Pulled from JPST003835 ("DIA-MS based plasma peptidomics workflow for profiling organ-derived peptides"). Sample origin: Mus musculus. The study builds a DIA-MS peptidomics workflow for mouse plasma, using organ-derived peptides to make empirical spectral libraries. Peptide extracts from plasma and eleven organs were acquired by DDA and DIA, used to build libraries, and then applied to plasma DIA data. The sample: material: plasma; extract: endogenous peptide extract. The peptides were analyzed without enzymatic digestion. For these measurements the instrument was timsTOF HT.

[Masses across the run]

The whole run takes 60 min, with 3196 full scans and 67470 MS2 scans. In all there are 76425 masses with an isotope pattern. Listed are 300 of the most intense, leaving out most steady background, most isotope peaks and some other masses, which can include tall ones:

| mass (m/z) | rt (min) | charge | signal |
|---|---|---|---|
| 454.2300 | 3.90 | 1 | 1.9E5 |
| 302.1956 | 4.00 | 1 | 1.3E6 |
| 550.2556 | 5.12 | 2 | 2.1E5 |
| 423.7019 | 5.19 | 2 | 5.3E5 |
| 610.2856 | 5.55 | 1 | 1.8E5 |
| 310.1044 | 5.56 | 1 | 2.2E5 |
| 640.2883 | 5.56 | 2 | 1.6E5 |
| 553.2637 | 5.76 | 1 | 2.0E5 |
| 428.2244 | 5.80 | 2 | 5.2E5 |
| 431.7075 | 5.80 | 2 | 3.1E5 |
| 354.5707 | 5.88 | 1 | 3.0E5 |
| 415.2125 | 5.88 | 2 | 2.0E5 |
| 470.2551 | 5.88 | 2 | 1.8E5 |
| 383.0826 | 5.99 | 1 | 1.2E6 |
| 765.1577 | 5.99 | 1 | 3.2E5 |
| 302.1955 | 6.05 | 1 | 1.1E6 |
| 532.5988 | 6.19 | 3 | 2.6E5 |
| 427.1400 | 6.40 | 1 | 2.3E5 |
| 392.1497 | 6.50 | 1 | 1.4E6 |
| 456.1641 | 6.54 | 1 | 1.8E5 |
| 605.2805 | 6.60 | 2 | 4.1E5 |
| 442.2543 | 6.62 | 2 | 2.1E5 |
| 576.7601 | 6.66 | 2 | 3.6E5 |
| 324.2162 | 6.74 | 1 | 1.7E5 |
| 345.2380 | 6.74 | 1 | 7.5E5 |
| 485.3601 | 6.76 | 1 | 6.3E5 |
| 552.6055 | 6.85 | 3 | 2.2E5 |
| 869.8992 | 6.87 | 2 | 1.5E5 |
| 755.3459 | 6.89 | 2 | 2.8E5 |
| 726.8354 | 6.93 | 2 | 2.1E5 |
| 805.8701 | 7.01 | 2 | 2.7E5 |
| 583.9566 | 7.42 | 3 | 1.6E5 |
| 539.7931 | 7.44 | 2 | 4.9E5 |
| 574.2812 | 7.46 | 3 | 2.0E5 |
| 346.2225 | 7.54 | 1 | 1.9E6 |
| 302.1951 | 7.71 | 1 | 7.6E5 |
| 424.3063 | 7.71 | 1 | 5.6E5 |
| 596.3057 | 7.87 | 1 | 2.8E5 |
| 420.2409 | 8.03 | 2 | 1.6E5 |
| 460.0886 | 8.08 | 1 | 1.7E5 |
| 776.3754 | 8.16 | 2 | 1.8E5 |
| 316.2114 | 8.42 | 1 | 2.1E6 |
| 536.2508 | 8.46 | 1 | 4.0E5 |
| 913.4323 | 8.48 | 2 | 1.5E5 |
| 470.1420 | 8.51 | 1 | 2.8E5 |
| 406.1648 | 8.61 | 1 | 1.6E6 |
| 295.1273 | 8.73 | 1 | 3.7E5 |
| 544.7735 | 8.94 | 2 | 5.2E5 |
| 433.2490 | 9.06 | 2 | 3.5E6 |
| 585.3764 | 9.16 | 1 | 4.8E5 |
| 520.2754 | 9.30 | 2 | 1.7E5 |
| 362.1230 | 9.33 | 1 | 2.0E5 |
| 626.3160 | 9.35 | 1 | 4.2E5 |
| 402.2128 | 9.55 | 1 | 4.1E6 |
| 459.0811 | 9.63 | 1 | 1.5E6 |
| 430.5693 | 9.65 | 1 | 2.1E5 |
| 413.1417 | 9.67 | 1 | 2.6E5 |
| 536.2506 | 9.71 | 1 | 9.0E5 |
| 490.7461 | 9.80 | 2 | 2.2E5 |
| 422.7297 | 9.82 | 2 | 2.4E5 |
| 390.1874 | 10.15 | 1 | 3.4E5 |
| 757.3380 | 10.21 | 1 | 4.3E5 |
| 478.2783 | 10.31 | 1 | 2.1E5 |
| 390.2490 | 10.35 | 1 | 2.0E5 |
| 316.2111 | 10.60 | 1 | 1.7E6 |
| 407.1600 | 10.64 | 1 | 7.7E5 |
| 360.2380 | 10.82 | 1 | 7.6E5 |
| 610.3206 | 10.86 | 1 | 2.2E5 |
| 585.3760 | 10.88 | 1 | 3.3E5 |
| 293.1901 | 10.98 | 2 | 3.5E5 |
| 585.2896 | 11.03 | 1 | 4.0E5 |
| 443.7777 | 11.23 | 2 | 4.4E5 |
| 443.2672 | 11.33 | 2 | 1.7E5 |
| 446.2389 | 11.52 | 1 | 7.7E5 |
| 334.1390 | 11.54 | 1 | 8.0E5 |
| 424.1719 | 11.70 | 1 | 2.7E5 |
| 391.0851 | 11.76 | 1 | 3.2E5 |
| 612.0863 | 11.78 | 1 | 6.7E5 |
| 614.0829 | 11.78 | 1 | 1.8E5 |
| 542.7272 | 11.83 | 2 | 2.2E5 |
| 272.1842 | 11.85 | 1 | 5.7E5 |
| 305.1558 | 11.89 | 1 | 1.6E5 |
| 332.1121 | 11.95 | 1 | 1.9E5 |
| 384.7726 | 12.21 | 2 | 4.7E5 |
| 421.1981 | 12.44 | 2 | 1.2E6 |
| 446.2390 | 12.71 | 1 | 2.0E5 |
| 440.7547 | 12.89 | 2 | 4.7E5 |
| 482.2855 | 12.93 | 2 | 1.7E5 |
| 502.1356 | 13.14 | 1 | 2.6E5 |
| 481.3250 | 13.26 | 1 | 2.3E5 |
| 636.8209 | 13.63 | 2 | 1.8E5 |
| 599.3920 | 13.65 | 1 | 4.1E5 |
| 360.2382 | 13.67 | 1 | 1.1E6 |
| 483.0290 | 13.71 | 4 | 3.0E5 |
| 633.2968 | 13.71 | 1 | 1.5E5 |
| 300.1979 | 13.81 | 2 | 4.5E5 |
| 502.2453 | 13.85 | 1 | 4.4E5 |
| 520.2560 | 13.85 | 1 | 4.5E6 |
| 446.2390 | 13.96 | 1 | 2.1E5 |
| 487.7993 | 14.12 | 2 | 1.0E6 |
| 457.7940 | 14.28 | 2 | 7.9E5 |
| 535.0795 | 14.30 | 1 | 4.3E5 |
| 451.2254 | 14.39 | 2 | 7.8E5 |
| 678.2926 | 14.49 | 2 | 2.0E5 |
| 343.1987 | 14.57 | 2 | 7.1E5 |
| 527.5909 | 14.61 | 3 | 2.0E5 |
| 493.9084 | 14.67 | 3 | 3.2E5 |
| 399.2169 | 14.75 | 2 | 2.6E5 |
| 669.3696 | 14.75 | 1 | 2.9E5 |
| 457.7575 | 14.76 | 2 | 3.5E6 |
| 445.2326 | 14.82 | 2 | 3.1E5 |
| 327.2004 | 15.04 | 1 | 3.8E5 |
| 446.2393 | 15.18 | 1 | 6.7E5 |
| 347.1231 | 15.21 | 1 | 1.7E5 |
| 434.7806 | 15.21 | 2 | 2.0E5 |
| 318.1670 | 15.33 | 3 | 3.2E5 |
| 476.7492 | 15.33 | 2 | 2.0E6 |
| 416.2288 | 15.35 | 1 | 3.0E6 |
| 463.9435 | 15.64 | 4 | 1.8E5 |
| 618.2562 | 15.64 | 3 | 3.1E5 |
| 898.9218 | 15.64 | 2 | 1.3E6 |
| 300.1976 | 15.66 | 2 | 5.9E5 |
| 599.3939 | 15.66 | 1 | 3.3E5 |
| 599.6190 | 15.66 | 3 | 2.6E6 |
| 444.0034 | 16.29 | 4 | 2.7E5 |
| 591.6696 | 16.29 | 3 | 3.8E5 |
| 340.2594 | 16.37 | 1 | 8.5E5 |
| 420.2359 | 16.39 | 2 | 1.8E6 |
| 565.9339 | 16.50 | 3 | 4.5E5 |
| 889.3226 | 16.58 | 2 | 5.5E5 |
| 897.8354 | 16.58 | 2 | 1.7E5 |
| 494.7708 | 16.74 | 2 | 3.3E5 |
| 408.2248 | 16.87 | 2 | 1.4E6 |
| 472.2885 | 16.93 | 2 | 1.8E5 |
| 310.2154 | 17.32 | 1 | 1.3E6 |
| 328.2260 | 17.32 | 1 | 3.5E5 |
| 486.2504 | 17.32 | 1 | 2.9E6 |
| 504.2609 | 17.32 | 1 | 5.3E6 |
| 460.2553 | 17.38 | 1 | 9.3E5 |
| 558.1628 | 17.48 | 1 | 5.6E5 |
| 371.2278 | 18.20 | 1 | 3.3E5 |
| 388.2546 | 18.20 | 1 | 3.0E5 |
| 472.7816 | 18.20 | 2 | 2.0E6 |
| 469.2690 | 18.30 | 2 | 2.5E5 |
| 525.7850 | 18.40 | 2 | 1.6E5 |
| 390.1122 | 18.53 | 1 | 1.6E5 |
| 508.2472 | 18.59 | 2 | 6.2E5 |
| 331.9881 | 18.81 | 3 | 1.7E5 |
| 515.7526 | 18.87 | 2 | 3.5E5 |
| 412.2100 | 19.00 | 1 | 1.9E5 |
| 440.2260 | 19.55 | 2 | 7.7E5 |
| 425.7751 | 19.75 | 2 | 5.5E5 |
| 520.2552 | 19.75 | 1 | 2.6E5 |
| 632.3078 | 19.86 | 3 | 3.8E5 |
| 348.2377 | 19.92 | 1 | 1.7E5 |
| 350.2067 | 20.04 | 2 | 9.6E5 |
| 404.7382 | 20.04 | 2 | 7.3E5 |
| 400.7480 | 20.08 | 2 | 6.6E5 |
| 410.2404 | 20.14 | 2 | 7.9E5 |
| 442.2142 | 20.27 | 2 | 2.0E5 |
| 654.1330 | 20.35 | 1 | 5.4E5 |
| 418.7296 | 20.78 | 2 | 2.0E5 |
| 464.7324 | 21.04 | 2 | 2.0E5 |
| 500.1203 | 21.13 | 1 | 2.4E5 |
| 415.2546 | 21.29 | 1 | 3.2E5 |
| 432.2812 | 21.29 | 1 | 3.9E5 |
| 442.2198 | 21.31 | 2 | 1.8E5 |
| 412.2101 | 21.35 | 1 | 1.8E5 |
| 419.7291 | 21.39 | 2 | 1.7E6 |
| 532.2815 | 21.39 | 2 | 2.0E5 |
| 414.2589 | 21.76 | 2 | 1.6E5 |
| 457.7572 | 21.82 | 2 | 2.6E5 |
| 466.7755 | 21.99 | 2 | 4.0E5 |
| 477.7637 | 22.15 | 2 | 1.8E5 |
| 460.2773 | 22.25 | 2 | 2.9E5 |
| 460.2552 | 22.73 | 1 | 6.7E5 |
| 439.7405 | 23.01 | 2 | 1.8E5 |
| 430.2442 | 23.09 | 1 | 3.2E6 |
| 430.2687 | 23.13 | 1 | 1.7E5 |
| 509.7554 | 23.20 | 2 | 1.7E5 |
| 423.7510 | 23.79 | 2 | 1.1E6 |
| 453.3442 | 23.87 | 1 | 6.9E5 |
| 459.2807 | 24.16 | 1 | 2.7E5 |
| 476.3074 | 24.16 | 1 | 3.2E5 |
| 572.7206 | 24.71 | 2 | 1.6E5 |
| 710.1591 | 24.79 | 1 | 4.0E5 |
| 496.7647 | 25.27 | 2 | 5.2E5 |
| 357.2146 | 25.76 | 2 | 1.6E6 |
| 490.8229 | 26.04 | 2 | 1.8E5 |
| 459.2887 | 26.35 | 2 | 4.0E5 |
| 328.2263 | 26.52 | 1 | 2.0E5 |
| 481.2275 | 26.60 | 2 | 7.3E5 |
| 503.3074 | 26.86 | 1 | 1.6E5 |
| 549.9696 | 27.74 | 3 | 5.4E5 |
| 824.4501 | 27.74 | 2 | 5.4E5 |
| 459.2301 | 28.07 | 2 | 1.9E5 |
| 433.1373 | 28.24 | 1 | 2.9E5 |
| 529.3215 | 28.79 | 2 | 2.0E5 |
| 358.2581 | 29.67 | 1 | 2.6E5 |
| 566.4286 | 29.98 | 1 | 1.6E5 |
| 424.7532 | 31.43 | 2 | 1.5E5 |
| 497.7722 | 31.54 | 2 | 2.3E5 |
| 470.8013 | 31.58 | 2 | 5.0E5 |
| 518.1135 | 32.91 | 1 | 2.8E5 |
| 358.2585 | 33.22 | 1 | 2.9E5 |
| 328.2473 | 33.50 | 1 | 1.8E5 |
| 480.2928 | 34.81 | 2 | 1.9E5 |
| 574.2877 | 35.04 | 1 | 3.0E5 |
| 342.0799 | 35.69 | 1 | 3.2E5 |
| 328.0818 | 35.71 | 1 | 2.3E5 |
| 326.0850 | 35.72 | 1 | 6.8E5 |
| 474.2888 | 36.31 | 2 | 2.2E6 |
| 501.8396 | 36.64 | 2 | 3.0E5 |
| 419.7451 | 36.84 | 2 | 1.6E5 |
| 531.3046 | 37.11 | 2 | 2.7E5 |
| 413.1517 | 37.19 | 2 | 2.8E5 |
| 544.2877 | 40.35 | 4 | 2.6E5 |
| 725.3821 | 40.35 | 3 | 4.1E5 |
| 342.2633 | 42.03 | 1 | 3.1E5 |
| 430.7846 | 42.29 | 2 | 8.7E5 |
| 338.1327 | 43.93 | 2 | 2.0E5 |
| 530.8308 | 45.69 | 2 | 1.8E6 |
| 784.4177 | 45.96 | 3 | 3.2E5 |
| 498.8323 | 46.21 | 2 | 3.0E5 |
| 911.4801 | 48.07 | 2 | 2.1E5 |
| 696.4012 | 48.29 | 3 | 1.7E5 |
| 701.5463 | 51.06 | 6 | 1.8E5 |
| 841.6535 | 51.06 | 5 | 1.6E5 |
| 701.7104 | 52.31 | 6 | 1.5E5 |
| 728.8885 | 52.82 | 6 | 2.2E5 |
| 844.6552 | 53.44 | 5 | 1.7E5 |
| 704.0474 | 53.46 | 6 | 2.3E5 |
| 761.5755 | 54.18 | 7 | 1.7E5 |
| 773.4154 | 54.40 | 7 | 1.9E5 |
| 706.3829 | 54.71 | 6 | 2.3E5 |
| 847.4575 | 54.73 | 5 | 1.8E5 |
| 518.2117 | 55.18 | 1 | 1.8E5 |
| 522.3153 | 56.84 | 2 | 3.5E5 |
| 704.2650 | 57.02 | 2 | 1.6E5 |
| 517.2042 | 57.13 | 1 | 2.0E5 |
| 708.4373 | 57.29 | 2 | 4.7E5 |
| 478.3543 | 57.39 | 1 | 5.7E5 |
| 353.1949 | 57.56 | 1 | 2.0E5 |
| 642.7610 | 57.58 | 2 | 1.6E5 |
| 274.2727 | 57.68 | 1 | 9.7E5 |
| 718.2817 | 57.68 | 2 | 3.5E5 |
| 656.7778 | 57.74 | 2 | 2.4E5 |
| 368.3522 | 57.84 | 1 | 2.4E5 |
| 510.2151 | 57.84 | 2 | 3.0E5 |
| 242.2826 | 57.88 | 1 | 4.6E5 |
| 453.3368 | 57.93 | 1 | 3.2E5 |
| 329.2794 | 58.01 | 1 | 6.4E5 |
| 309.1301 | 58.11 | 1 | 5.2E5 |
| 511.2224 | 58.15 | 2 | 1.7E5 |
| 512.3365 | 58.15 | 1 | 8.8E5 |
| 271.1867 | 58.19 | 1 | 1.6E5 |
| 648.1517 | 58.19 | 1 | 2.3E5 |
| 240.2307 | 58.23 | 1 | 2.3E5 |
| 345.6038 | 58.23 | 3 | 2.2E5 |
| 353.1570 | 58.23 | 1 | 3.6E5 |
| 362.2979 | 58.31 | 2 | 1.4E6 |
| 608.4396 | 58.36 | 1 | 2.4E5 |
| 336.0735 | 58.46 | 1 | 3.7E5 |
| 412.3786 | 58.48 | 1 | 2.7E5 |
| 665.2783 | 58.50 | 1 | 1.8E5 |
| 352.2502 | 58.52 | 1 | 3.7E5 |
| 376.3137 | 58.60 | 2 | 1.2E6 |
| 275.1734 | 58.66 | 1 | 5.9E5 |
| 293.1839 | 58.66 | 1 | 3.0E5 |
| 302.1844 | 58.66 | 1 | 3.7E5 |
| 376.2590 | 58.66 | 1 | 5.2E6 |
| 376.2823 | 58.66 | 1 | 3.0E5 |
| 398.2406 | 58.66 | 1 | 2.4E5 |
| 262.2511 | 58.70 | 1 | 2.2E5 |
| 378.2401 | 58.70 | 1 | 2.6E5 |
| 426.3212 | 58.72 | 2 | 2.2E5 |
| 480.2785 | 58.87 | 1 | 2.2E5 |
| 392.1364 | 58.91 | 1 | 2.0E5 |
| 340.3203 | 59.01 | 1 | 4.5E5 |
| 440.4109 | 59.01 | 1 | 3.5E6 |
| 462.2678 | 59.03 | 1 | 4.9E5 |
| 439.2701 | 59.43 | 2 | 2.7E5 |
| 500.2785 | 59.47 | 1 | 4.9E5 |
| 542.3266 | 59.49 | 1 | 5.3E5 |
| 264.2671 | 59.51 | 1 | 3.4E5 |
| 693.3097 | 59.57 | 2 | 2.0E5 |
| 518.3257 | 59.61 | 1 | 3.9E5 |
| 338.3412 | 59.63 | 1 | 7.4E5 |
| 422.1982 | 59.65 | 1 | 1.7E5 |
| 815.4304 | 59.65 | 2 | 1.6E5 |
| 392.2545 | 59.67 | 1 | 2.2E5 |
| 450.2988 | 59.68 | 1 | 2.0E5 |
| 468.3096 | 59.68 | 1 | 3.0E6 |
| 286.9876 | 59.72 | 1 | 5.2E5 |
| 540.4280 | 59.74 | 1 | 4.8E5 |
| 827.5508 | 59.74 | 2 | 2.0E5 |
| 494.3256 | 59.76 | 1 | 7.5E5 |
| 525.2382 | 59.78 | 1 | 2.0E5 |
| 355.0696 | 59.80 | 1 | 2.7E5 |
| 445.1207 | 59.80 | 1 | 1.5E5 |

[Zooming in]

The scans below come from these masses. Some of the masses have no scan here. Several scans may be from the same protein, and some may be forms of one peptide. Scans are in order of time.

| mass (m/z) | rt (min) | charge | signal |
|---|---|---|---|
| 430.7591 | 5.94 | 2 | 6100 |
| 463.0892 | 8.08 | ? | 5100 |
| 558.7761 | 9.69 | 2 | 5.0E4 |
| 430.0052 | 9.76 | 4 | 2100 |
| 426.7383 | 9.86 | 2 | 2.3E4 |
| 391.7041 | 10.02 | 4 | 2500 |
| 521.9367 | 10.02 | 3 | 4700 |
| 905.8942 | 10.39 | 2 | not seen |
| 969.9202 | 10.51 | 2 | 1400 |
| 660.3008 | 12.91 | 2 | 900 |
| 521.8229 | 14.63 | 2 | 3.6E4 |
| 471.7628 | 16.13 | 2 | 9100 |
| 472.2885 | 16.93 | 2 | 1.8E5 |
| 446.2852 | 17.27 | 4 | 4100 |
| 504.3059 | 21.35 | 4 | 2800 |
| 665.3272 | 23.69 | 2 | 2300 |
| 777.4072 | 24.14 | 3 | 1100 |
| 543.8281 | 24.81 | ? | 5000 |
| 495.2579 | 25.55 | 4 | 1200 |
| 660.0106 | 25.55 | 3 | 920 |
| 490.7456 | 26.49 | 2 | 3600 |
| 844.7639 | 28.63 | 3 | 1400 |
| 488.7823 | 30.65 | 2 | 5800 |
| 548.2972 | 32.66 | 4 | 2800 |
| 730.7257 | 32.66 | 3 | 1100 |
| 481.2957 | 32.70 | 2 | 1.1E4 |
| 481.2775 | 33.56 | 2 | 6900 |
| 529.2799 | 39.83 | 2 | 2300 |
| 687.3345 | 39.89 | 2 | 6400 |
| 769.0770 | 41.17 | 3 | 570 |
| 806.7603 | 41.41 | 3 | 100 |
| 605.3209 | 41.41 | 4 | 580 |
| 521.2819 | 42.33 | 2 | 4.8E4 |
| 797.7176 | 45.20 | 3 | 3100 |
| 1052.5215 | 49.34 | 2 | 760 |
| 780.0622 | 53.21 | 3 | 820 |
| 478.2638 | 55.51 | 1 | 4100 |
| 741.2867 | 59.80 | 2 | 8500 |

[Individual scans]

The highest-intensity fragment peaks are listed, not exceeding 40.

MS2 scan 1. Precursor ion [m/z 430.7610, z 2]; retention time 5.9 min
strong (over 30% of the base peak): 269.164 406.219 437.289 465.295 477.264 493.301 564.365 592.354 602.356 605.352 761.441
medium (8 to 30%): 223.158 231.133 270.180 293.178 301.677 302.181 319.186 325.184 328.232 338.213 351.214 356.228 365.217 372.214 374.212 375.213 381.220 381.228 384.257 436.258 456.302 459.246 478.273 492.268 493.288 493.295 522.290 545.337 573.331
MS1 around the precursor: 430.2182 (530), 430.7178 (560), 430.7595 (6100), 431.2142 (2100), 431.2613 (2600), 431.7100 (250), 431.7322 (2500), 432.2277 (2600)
Match: VGVKAHHL
Estimated probability: 99%
Could also be: none found
Marked peaks: 269.164 y2, 356.228 int(GVKA), 365.217 b7^2, 381.228 y7^2, 384.257 b4, 406.219 y3, 437.289 b5-H2O, 459.246 y4-H2O, 477.264 y4, 564.365 a6, 592.354 b6, 605.352 y5, 761.441 y7

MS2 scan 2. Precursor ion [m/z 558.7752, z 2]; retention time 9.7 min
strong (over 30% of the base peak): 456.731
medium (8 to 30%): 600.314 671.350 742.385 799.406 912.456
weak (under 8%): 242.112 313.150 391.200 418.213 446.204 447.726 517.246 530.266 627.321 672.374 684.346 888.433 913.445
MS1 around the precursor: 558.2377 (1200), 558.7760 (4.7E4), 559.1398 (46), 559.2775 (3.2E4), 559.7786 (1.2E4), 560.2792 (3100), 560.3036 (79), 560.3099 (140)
Match: GGLAGMLAAGGGGAG
Estimated probability: 90%
Could also be: none found
Marked peaks: 600.314 b7, 671.350 b8, 742.385 b9, 799.406 b10, 913.445 b12

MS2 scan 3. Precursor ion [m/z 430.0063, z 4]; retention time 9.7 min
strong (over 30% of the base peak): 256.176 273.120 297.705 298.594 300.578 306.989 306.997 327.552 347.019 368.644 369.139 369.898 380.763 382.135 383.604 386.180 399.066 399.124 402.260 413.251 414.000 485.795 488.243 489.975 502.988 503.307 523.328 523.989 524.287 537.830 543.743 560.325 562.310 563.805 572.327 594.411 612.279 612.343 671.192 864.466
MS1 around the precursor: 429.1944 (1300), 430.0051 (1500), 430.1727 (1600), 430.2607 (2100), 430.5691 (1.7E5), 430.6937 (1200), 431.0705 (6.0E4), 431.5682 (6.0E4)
Match: RVPLKKMKSIRETM
Estimated probability: 90%
Could also be: none found
Marked peaks: 256.176 b2, 297.705 b5^2, 523.328 b13^3, 562.310 y9^2, 594.411 b5, 864.466 y7

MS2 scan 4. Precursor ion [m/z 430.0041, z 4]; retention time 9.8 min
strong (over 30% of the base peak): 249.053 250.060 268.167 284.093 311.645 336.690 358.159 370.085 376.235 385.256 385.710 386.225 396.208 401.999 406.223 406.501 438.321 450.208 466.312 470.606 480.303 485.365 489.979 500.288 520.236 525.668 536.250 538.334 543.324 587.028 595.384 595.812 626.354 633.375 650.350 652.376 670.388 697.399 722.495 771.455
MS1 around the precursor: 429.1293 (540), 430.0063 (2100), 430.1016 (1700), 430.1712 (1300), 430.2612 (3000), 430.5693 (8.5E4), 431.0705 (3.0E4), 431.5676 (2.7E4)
Match: RVPLKKMKSIRETM
Estimated probability: 60%
Could also be: none of these, 40%
Marked peaks: 438.321 a4, 466.312 b4, 536.250 y4, 626.354 y10^2, 722.495 b6

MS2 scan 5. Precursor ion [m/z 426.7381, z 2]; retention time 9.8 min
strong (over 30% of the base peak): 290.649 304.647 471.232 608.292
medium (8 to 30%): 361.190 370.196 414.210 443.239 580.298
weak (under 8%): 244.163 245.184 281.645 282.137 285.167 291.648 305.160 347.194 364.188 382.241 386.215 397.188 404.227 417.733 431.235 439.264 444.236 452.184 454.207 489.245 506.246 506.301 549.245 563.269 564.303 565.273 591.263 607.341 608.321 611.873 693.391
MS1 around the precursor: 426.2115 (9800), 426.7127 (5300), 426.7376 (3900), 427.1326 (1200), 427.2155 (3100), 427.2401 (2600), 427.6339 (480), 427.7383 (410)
Match: RQEGHLL
Estimated probability: 50%
Could also be: RGAEGHLL, 35%; none of these, 15%
Different peptides fit this precursor.
Marked peaks (top candidate): 245.184 y2, 285.167 b2, 304.647 b5^2, 361.190 b6^2, 382.241 y3, 386.215 a3, 397.188 b3-NH3, 414.210 b3, 417.733 precursor-H2O^2, 439.264 y4, 443.239 a4, 454.207 b4-NH3, 471.232 b4, 580.298 a5, 591.263 b5-NH3, 608.292 b5

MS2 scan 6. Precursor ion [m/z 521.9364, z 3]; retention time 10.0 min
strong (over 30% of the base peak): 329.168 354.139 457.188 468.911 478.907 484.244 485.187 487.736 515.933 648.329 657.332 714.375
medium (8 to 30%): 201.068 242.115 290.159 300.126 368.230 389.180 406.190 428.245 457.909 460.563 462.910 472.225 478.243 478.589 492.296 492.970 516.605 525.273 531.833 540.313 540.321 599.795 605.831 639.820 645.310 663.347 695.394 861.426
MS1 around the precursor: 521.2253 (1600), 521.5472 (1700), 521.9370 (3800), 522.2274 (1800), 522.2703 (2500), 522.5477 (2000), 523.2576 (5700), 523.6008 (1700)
Match: HTDMPKTQKEVHL
Estimated probability: 99%
Could also be: none found
Marked peaks: 354.139 b3, 368.230 y3, 406.190 b7^2, 457.188 a4, 472.225 int(DMPK), 485.187 b4, 515.933 precursor-H2O^3, 525.273 b9-H2O^2, 540.313 y9^2, 605.831 y10^2, 639.820 b11-NH3^2, 648.329 b11^2, 663.347 y11^2

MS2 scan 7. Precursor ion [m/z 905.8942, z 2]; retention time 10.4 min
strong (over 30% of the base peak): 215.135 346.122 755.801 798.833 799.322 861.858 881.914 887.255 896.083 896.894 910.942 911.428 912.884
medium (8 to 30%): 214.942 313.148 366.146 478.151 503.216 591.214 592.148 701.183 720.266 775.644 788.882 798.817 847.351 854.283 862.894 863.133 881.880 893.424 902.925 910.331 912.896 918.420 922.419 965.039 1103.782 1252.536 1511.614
Match: SPQQHSSGDPTEEESPV
Estimated probability: 60%
Could also be: none of these, 40%
Marked peaks: 215.135 y2, 313.148 b3, 798.817 b15^2, 799.322 b15^2+i, 847.351 b16^2, 896.894 precursor-H2O^2

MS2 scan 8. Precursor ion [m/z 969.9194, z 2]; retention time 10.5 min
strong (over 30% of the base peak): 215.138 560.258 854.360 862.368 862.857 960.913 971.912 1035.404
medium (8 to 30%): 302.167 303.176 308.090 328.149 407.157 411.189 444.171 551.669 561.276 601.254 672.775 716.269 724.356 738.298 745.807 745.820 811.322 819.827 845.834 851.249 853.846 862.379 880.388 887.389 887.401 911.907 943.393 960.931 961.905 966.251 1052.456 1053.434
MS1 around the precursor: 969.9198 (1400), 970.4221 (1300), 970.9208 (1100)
Match: QSPQQHSSGDPTEEESPV
Estimated probability: 90%
Could also be: none found
Marked peaks: 215.138 y2, 302.167 y3, 328.149 int(PTE), 560.258 y5, 745.807 b14-H2O^2, 853.846 b16-H2O^2, 862.379 y16^2, 862.857 b16^2, 880.388 b8, 887.401 y8, 960.913 precursor-H2O^2, 1035.404 b10-NH3, 1052.456 b10

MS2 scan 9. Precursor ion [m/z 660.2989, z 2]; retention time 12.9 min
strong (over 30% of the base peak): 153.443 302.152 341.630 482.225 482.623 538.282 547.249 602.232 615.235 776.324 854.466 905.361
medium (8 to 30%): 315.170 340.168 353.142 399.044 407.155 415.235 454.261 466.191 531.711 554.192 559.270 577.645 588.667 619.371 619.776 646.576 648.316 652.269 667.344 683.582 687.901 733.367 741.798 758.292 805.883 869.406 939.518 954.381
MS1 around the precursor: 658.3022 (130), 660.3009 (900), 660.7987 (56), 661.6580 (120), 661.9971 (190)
Match: AMVIENDAGDER
Estimated probability: 80%
Could also be: none of these, 20%
Marked peaks: 302.152 b3, 415.235 b4, 547.249 y5, 559.270 y10^2, 758.292 y7-H2O, 776.324 y7, 905.361 y8

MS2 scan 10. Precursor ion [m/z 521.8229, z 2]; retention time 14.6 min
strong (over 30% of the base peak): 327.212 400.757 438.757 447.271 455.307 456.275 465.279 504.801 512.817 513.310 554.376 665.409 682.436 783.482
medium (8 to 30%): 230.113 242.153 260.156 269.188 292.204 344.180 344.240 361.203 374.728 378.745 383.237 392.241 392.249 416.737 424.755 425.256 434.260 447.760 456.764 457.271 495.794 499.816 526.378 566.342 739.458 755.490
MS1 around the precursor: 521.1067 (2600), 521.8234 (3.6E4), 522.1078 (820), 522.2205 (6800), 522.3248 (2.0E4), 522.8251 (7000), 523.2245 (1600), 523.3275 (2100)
Match: RGLKVQTQL
Estimated probability: 99%
Could also be: none found
Marked peaks: 230.113 int(QT), 260.156 y2, 327.212 b3, 344.180 y3-NH3, 361.203 y3, 383.237 b7-H2O^2, 392.249 b7^2, 447.271 b8-H2O^2, 447.760 b8-NH3^2, 455.307 b4, 456.275 b8^2, 512.817 precursor-H2O^2, 513.310 precursor-NH3^2, 526.378 a5, 554.376 b5, 665.409 b6-NH3, 682.436 b6, 755.490 a7, 783.482 b7

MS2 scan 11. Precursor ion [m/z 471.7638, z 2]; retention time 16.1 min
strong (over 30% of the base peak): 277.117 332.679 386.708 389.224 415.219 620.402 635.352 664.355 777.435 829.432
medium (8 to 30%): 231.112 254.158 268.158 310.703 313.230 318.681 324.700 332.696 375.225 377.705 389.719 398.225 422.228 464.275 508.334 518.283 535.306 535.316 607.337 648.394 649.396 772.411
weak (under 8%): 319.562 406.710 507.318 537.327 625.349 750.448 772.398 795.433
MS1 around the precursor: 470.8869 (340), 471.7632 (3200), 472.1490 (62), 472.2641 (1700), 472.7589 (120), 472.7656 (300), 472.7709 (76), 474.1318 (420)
Match: IGHRALEF
Estimated probability: 99%
Could also be: none found
Marked peaks: 268.158 b5^2, 277.117 y2-H2O, 324.700 b6^2, 377.705 y6-H2O^2, 386.708 y6^2, 389.224 b7^2, 406.710 y7-NH3^2, 415.219 y7^2, 422.228 int(GHRA), 464.275 b4, 507.318 a5, 518.283 b5-NH3, 535.306 b5, 620.402 a6, 635.352 y5, 648.394 b6, 772.411 y6, 777.435 b7, 829.432 y7

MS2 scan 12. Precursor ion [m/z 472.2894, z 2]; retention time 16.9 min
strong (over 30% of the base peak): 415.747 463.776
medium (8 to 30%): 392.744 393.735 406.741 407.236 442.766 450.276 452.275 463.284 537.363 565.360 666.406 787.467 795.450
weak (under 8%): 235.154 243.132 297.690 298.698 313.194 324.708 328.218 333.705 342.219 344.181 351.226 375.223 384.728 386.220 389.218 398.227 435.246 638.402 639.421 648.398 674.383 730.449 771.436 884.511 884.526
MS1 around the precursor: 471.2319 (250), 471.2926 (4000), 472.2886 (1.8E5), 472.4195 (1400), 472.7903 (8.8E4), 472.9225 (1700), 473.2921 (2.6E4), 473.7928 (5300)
Match: RGVRLTEL
Estimated probability: 98%
Could also be: none found
Marked peaks: 235.154 b4^2, 243.132 y2-H2O, 313.194 b3, 333.705 b6-NH3^2, 342.219 b6^2, 344.181 y3-H2O, 398.227 b7-NH3^2, 406.741 b7^2, 452.275 b4-NH3, 463.284 precursor-H2O^2, 463.776 precursor-NH3^2, 565.360 b5-NH3, 666.406 b6-NH3, 730.449 y6, 787.467 y7, 795.450 b7-NH3

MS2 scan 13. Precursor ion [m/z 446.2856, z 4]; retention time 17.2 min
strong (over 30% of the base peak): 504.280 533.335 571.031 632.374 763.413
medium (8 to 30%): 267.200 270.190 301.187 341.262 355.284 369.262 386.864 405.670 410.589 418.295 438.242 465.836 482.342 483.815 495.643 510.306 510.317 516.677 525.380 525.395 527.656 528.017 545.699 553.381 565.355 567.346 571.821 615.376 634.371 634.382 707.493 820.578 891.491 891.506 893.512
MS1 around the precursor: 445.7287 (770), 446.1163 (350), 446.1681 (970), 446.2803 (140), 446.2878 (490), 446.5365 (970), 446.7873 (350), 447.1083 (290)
Match: ALIRVPLKKMKSIRE
Estimated probability: 99%
Could also be: none found
Marked peaks: 369.262 int(IRV), 410.589 y10^3, 495.643 y12^3, 504.280 y4, 510.306 y8^2, 533.335 y13^3, 545.699 b14^3, 553.381 b5, 571.031 y14^3, 615.376 y10^2, 632.374 y5, 763.413 y6, 891.506 y7

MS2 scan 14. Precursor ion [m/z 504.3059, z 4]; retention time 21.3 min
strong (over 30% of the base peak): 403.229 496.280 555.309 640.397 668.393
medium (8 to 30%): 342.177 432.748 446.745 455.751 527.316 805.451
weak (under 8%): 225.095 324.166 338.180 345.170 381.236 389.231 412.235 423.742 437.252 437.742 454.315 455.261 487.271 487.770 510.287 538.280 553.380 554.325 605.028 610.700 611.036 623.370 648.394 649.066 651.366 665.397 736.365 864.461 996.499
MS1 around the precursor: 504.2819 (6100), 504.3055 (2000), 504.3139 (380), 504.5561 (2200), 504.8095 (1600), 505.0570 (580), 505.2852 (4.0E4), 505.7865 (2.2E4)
Against scan 13, this peptide measures about 232.08 Da heavier. Shared peaks include scan 13's b5. Shifted by that mass, divided by the ion's charge: that scan's y4 to 736.365 (y6 here), y5 to 864.461 (y7 here), y13^3 to 610.700 (y15^3 here), y14^3 to 648.394 (y16^3 here).
Match: ALIRVPLKKMKSIRETM
Estimated probability: 90%
Could also be: none found
Marked peaks: 454.315 b4, 553.380 b5, 610.700 y15^3, 611.036 y15^3+i, 648.394 y16^3, 736.365 y6, 864.461 y7

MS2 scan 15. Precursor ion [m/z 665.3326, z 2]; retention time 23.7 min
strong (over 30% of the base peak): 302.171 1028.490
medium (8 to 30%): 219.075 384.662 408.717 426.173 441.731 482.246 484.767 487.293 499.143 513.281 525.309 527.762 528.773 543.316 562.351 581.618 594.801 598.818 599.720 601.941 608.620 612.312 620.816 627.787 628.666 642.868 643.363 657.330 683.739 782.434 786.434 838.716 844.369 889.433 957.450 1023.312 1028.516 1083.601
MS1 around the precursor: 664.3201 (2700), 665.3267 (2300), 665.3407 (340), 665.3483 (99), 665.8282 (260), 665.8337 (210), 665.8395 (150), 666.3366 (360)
Match: DMGNNRVGLAPSV
Estimated probability: 90%
Could also be: none found
Marked peaks: 302.171 y3, 525.309 y6-H2O, 543.316 y6, 598.818 y12-H2O^2, 844.369 b8, 957.450 b9, 1028.490 b10, 1083.601 y11

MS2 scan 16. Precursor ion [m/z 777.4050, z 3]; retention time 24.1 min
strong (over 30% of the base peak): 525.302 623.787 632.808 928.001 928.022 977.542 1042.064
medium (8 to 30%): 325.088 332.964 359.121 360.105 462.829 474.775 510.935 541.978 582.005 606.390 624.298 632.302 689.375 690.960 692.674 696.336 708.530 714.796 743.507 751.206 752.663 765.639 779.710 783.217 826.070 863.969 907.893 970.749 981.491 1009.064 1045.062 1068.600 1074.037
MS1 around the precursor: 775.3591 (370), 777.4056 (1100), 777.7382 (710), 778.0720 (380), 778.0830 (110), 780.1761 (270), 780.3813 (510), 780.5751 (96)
Match: LAVGAKPLESTPPTHLNQVEND
Estimated probability: 60%
Could also be: none of these, 40%
Marked peaks: 359.121 y3-H2O, 360.105 y3-NH3, 474.775 b10-H2O^2, 525.302 b11-H2O^2, 623.787 y11-NH3^2, 632.302 y11^2, 632.808 y11^2+i, 928.001 b18^2, 977.542 b19^2, 1042.064 b20^2

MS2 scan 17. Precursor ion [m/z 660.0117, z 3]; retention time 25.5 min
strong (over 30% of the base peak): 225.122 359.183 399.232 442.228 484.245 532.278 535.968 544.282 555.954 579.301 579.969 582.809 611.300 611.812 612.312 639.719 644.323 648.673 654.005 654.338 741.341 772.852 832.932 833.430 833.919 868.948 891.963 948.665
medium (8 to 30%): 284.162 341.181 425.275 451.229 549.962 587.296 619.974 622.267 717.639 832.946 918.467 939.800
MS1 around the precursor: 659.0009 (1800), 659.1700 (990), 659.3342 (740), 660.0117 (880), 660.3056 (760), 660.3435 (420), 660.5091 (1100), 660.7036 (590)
Match: ELAPDKLPFVQENGRHQ
Estimated probability: 90%
Could also be: none found
Marked peaks: 225.122 b2-H2O, 484.245 y8^2, 579.301 y15^3, 611.300 y5, 654.005 precursor-H2O^3, 654.338 b6, 832.932 y14^2, 833.430 y14^2+i

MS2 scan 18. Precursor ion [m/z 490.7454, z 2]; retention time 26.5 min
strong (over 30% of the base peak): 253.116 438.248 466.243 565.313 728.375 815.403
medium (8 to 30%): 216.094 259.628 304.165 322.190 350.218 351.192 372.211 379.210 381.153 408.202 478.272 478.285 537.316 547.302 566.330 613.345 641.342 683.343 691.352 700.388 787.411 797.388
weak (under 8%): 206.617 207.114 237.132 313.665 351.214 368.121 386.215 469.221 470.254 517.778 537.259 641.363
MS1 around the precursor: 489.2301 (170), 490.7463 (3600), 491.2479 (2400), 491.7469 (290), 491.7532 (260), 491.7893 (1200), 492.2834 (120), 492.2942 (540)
Match: SGALHVYSF
Estimated probability: 99%
Could also be: none found
Marked peaks: 216.094 b3, 237.132 int(HV), 253.116 y2, 350.218 int(LHV), 379.210 int(GALH), 408.202 b8^2, 438.248 a5, 466.243 b5, 537.316 a6, 547.302 b6-H2O, 565.313 b6, 728.375 b7, 787.411 a8, 797.388 b8-H2O, 815.403 b8

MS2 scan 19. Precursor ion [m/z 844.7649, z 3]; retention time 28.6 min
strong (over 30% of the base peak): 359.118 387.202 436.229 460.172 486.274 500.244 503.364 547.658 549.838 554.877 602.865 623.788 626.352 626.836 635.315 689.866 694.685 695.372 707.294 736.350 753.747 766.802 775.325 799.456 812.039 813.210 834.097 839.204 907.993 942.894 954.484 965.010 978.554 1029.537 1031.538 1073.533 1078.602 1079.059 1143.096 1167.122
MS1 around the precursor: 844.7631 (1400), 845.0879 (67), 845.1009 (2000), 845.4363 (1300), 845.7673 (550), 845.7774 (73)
Match: AMLAVGAKPLESTPPTHLNQVEND
Estimated probability: 90%
Could also be: none found
Marked peaks: 359.118 y3-H2O, 387.202 b4, 486.274 b5, 623.788 y11-NH3^2, 626.352 b13-H2O^2, 626.836 b13-NH3^2, 907.993 b18^2, 965.010 b19^2, 1073.533 y20^2, 1143.096 b22^2

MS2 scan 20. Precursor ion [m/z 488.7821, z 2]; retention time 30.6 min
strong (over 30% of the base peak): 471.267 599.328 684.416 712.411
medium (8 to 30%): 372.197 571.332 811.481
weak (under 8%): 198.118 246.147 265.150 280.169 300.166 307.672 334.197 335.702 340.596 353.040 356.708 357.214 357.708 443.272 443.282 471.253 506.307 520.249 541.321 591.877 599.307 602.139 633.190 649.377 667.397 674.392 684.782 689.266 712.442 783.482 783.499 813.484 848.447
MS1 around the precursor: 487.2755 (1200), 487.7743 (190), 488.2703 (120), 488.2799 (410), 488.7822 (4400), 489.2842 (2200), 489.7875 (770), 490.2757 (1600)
Match: RGASVQLVF
Estimated probability: 95%
Could also be: none found
Marked peaks: 265.150 y2, 300.166 b6^2, 356.708 b7^2, 372.197 b4, 443.272 a5, 471.267 b5, 571.332 a6, 599.328 b6, 674.392 y6-H2O, 684.416 a7, 712.411 b7, 783.482 a8, 811.481 b8

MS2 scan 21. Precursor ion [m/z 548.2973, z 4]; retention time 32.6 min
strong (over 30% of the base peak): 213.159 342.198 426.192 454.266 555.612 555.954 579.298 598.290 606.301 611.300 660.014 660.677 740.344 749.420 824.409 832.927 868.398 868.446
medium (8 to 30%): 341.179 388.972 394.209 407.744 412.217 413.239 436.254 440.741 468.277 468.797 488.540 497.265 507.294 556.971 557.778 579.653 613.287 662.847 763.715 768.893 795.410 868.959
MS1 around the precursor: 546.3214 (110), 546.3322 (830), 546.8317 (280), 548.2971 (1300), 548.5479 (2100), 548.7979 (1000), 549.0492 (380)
Against scan 17, the neutral mass is about 212.15 Da heavier. Recurring here: scan 17's y5, y14^2 and y15^3.
Match: LVELAPDKLPFVQENGRHQ
Estimated probability: 99%
Could also be: none found
Marked peaks: 213.159 b2, 341.179 int(PDK), 342.198 b3, 412.217 int(APDK), 413.239 int(VELA), 426.192 y7-NH3^2, 454.266 int(PDKL), 497.265 y4, 555.612 y14^3, 557.778 y9^2, 579.298 y15^3, 606.301 y10^2, 611.300 y5, 660.014 y17^3, 662.847 y11^2, 740.344 y6, 824.409 y14-NH3^2, 832.927 y14^2, 868.398 y7, 868.446 y15^2

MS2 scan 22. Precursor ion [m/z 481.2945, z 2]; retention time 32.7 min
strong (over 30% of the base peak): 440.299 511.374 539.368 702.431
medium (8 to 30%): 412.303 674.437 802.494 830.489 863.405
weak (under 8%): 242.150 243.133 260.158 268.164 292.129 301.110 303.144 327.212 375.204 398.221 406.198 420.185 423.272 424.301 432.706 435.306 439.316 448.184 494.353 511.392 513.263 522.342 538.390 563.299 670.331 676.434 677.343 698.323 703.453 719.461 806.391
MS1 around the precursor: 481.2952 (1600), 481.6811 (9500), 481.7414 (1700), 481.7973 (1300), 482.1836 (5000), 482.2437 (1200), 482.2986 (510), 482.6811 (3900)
Match: RGLIVYQL
Estimated probability: 99%
Could also be: none found
Marked peaks: 242.150 y2-H2O, 243.133 y2-NH3, 260.158 y2, 292.129 int(YQ), 327.212 b3, 406.198 y3-NH3, 412.303 a4, 423.272 b4-NH3, 440.299 b4, 511.374 a5, 522.342 b5-NH3, 539.368 b5, 674.437 a6, 702.431 b6, 802.494 a7, 830.489 b7

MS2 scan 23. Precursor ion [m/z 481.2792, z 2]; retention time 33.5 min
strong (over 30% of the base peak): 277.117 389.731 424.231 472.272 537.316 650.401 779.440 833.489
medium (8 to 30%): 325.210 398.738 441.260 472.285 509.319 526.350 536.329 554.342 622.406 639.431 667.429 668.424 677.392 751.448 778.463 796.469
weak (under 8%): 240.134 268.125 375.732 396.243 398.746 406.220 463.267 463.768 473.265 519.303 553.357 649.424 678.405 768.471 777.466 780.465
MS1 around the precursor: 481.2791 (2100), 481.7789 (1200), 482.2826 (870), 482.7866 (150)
Match: QGVRILEF
Estimated probability: 99%
Could also be: none found
Marked peaks: 277.117 y2-H2O, 325.210 b6-H2O^2, 389.731 b7-H2O^2, 398.738 b7^2, 424.231 b4-NH3, 441.260 b4, 472.272 precursor-H2O^2, 526.350 a5, 536.329 b5-H2O, 537.316 b5-NH3, 554.342 b5, 639.431 a6, 650.401 b6-NH3, 667.429 b6, 768.471 a7, 778.463 b7-H2O, 779.440 b7-NH3, 796.469 b7, 833.489 y7

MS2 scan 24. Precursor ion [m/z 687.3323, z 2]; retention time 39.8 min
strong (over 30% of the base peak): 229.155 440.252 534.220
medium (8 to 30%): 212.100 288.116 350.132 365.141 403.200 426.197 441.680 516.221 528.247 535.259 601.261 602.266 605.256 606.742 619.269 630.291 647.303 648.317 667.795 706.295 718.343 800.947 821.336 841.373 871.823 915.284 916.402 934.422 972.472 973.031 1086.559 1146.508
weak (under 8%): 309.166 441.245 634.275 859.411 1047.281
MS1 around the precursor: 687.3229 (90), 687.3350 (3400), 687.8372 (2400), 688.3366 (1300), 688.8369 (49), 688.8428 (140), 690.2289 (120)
Match: TDAPSFSDIPNPI
Estimated probability: 99%
Could also be: none found
Marked peaks: 229.155 y2, 288.116 b3, 403.200 int(APSF), 440.252 y4, 534.220 int(PSFSD), 601.261 b6-H2O, 619.269 b6, 647.303 int(PSFSDI), 706.295 b7, 821.336 b8, 916.402 b9-H2O, 934.422 b9, 972.472 y9-NH3, 1086.559 y10

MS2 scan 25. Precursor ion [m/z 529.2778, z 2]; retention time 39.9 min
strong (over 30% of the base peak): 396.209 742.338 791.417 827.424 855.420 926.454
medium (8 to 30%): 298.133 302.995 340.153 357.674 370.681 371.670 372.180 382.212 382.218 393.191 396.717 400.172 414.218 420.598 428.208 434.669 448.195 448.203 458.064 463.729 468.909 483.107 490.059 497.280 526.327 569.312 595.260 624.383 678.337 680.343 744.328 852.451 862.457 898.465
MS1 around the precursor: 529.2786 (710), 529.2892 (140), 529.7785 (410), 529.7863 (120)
Match: M[+15.9949]GSRFFLAL
Estimated probability: 90%
Could also be: none found
Marked peaks: 298.133 b5^2, 371.670 b6^2, 428.208 b7^2, 448.195 b4, 463.729 b8^2, 497.280 precursor-CH4SO^2, 595.260 b5, 678.337 b6-CH4SO, 742.338 b6, 791.417 b7-CH4SO, 827.424 a7, 855.420 b7, 862.457 b8-CH4SO, 926.454 b8

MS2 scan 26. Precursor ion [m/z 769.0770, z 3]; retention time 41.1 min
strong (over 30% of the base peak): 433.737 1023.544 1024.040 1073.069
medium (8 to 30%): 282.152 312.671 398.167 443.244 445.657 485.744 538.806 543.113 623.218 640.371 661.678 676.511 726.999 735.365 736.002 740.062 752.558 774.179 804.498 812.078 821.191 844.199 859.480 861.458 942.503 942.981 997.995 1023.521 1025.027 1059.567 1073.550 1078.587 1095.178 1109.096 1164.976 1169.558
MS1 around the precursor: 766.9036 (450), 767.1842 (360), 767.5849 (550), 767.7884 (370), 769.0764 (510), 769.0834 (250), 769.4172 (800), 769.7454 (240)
Match: VKSEPVEPPLPSQLHLMYVAA
Estimated probability: 90%
Could also be: none found
Marked peaks: 433.737 b8^2, 538.806 b10^2, 640.371 b6, 1023.544 b18^2, 1024.040 b18^2+i, 1059.567 b10-NH3, 1073.069 b19^2

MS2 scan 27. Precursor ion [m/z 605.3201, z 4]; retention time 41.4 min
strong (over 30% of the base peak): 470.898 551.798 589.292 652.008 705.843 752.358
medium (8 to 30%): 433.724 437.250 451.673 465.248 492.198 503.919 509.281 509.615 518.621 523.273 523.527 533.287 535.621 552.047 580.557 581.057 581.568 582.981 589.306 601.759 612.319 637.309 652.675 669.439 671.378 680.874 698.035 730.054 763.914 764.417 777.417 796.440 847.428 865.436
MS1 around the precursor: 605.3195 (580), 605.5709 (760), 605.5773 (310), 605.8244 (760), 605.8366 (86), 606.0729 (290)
Match: VDLHFIALVHVDGHLYELDGR
Estimated probability: 99%
Could also be: none found
Marked peaks: 437.250 a4, 465.248 b4, 470.898 y12^3, 503.919 y13^3, 518.621 b14^3, 523.527 y18^4, 551.798 y19^4, 552.047 y19^4+i, 580.557 y20^4, 589.292 y5, 612.319 b5, 637.309 y11^2, 652.008 y17^3, 671.378 b12-H2O^2, 705.843 y12^2, 752.358 y6, 777.417 b14^2, 796.440 b7, 847.428 y15^2, 865.436 y7

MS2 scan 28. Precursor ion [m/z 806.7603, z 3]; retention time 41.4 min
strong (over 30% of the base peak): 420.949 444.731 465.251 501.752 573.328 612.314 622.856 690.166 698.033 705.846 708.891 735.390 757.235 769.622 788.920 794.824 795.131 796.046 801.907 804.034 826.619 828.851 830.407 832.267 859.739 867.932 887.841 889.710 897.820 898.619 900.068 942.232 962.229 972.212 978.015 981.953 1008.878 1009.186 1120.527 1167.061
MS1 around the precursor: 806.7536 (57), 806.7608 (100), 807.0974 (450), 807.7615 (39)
The same neutral mass as scan 27, in a different charge state and at about the same time. Recurring here: scan 27's b4, b5 and y12^2.
Match: VDLHFIALVHVDGHLYELDGR
Estimated probability: 60%
Could also be: none of these, 40%
Marked peaks: 465.251 b4, 501.752 y8^2, 573.328 b10^2, 612.314 b5, 622.856 b11^2, 705.846 y12^2, 708.891 b13^2, 735.390 y19^3

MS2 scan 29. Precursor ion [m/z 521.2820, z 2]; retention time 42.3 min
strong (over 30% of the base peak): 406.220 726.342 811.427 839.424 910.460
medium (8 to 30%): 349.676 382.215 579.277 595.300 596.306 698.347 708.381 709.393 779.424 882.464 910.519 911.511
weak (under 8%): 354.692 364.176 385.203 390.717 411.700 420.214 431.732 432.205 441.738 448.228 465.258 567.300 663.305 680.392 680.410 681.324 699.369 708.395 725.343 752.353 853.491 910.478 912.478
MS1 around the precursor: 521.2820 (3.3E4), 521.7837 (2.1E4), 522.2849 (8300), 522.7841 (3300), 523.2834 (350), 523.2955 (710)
Relative to scan 25, this peptide measures about 15.99 Da lighter. Moved by the same mass, divided by the ion's charge: that scan's b4 to 432.205, b5 to 579.277, b6 to 726.342, b7 to 839.424, b7^2 to 420.214.
Match: MGSRFFLAL
Estimated probability: 99%
Could also be: none found
Marked peaks: 411.700 b7-NH3^2, 420.214 b7^2, 432.205 b4, 448.228 int(GSRF), 579.277 b5, 698.347 a6, 726.342 b6, 811.427 a7, 839.424 b7, 853.491 y7, 882.464 a8, 910.460 b8, 910.519 y8

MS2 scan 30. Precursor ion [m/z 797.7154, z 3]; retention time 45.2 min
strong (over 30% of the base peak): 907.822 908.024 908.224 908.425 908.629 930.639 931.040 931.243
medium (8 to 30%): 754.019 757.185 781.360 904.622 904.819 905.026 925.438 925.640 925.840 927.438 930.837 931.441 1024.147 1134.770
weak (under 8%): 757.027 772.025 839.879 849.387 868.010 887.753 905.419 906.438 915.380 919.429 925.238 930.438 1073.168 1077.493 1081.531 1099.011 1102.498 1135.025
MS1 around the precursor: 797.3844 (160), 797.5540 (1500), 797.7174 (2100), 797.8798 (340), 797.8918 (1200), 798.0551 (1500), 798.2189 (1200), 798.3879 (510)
Match: AEECRLQTGRGCVASPVEGGRSE
Estimated probability: 60%
Could also be: none of these, 40%
Marked peaks: 781.360 b15^2, 931.441 b8

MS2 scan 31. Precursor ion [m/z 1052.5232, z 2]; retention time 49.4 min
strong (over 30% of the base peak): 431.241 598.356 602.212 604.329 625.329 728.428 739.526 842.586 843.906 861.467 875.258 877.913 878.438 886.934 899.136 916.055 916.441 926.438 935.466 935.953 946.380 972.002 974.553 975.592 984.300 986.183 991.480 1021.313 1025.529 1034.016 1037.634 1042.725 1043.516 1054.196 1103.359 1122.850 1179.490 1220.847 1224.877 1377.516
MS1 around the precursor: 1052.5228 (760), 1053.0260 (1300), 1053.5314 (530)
Match: NQEDDSGSLALLGTVQGSLLS
Estimated probability: 90%
Could also be: none found
Marked peaks: 602.212 b5, 604.329 y6, 861.467 y9, 946.380 b9, 974.553 y10, 1043.516 precursor-H2O^2

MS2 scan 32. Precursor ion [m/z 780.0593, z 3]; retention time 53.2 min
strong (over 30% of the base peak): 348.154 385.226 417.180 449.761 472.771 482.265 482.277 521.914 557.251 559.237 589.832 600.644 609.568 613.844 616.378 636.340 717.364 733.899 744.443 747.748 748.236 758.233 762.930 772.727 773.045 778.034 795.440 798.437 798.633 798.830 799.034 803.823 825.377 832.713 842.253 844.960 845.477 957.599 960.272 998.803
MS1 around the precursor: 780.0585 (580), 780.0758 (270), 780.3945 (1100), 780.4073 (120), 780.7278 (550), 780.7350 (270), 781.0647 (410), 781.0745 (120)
Match: EVAAFAQFGSDLDAATQQLLSR
Estimated probability: 60%
Could also be: IFPGVRLASDSQFSDFLDGLGP, 10%; none of these, 30%
Different peptides fit this precursor.
Marked peaks (top candidate): 449.761 y8-H2O^2, 616.378 y5, 717.364 b7, 744.443 y6, 845.477 y7

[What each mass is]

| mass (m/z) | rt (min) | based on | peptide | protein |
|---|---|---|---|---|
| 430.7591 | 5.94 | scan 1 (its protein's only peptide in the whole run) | VGVKAHHL | Ifih1 (rests on one peptide) |
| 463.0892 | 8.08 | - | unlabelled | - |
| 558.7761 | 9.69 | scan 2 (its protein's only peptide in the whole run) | GGLAGMLAAGGGGAG | Pou3f1 (rests on one peptide) |
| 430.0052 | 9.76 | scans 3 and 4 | RVPLKKMKSIRETM | Pgc |
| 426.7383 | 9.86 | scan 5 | RQEGHLL (only a guess) | - |
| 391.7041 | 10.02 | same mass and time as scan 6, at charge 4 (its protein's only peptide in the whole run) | HTDMPKTQKEVHL | Igf1 (rests on one peptide) |
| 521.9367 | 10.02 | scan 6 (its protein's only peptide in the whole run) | HTDMPKTQKEVHL | Igf1 (rests on one peptide) |
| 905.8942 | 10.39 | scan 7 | SPQQHSSGDPTEEESPV (uncertain) | Slc16a1, if the peptide is right |
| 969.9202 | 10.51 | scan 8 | QSPQQHSSGDPTEEESPV | Slc16a1 |
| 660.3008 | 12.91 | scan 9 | AMVIENDAGDER (uncertain) | Itih2, if the peptide is right |
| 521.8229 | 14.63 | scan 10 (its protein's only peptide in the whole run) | RGLKVQTQL | Fyttd1 (rests on one peptide) |
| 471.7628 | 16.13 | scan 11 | IGHRALEF | Gpld1 |
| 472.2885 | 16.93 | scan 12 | RGVRLTEL | Atp5f1a |
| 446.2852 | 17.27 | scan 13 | ALIRVPLKKMKSIRE | Pgc |
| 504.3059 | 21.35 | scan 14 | ALIRVPLKKMKSIRETM | Pgc |
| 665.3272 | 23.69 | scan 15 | DMGNNRVGLAPSV | Pgc |
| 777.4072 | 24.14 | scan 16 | LAVGAKPLESTPPTHLNQVEND (uncertain) | Itih2, if the peptide is right |
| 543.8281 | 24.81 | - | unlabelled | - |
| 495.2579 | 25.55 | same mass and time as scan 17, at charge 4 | ELAPDKLPFVQENGRHQ | Itih2 |
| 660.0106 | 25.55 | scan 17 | ELAPDKLPFVQENGRHQ | Itih2 |
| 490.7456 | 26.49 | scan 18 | SGALHVYSF | Gpld1 |
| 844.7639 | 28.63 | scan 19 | AMLAVGAKPLESTPPTHLNQVEND | Itih2 |
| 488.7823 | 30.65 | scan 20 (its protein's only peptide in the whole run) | RGASVQLVF | Syvn1 (rests on one peptide) |
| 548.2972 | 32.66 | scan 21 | LVELAPDKLPFVQENGRHQ | Itih2 |
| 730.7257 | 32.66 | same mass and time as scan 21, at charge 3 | LVELAPDKLPFVQENGRHQ | Itih2 |
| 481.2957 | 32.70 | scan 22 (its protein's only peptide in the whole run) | RGLIVYQL | Rae1 (rests on one peptide) |
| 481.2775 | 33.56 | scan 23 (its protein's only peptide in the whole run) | QGVRILEF | Ift22 (rests on one peptide) |
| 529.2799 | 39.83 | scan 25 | M[+15.9949]GSRFFLAL | Apoc2 |
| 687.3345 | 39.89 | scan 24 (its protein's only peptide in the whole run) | TDAPSFSDIPNPI | CSN1S1 of Bos taurus, a contaminant (rests on one peptide) |
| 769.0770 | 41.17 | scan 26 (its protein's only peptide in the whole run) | VKSEPVEPPLPSQLHLMYVAA | Notch1 (rests on one peptide) |
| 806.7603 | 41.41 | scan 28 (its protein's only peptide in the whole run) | VDLHFIALVHVDGHLYELDGR (uncertain) | Uchl3, if the peptide is right (rests on one peptide) |
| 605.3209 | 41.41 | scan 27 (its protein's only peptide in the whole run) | VDLHFIALVHVDGHLYELDGR | Uchl3 (rests on one peptide) |
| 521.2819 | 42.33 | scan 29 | MGSRFFLAL | Apoc2 |
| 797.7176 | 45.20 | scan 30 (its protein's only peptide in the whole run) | AEECRLQTGRGCVASPVEGGRSE (uncertain) | Synpo2, if the peptide is right (rests on one peptide) |
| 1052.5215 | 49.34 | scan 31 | NQEDDSGSLALLGTVQGSLLS | Apoc2 |
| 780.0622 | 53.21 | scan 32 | EVAAFAQFGSDLDAATQQLLSR (uncertain) | Atp5f1a, if the peptide is right |
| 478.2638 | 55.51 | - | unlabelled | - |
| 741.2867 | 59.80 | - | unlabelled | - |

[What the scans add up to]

- Scans 3, 13, 14 and 15: 4 peptides of Gastricsin (Pgc, Q9D7R7). These scans cover residues 17-33 and 380-392 of its 392 residues. Scan 4 may belong here too.
- Scans 11 and 18: 2 peptides of Phosphatidylinositol-glycan-specific phospholipase D (Gpld1, O70362). These scans cover residues 32-39 and 826-834 of its 837 residues.
- Scans 17, 19 and 21: 3 peptides of Inter-alpha-trypsin inhibitor heavy chain H2 (Itih2, Q61703). These scans cover residues 35-53 and 679-702 of its 946 residues. Scans 9 and 16 may belong here too.
- Scans 25, 29 and 31: 2 peptides of Apolipoprotein C-II (Apoc2, Q05020). These scans cover residues 1-9 and 23-43 of its 97 residues.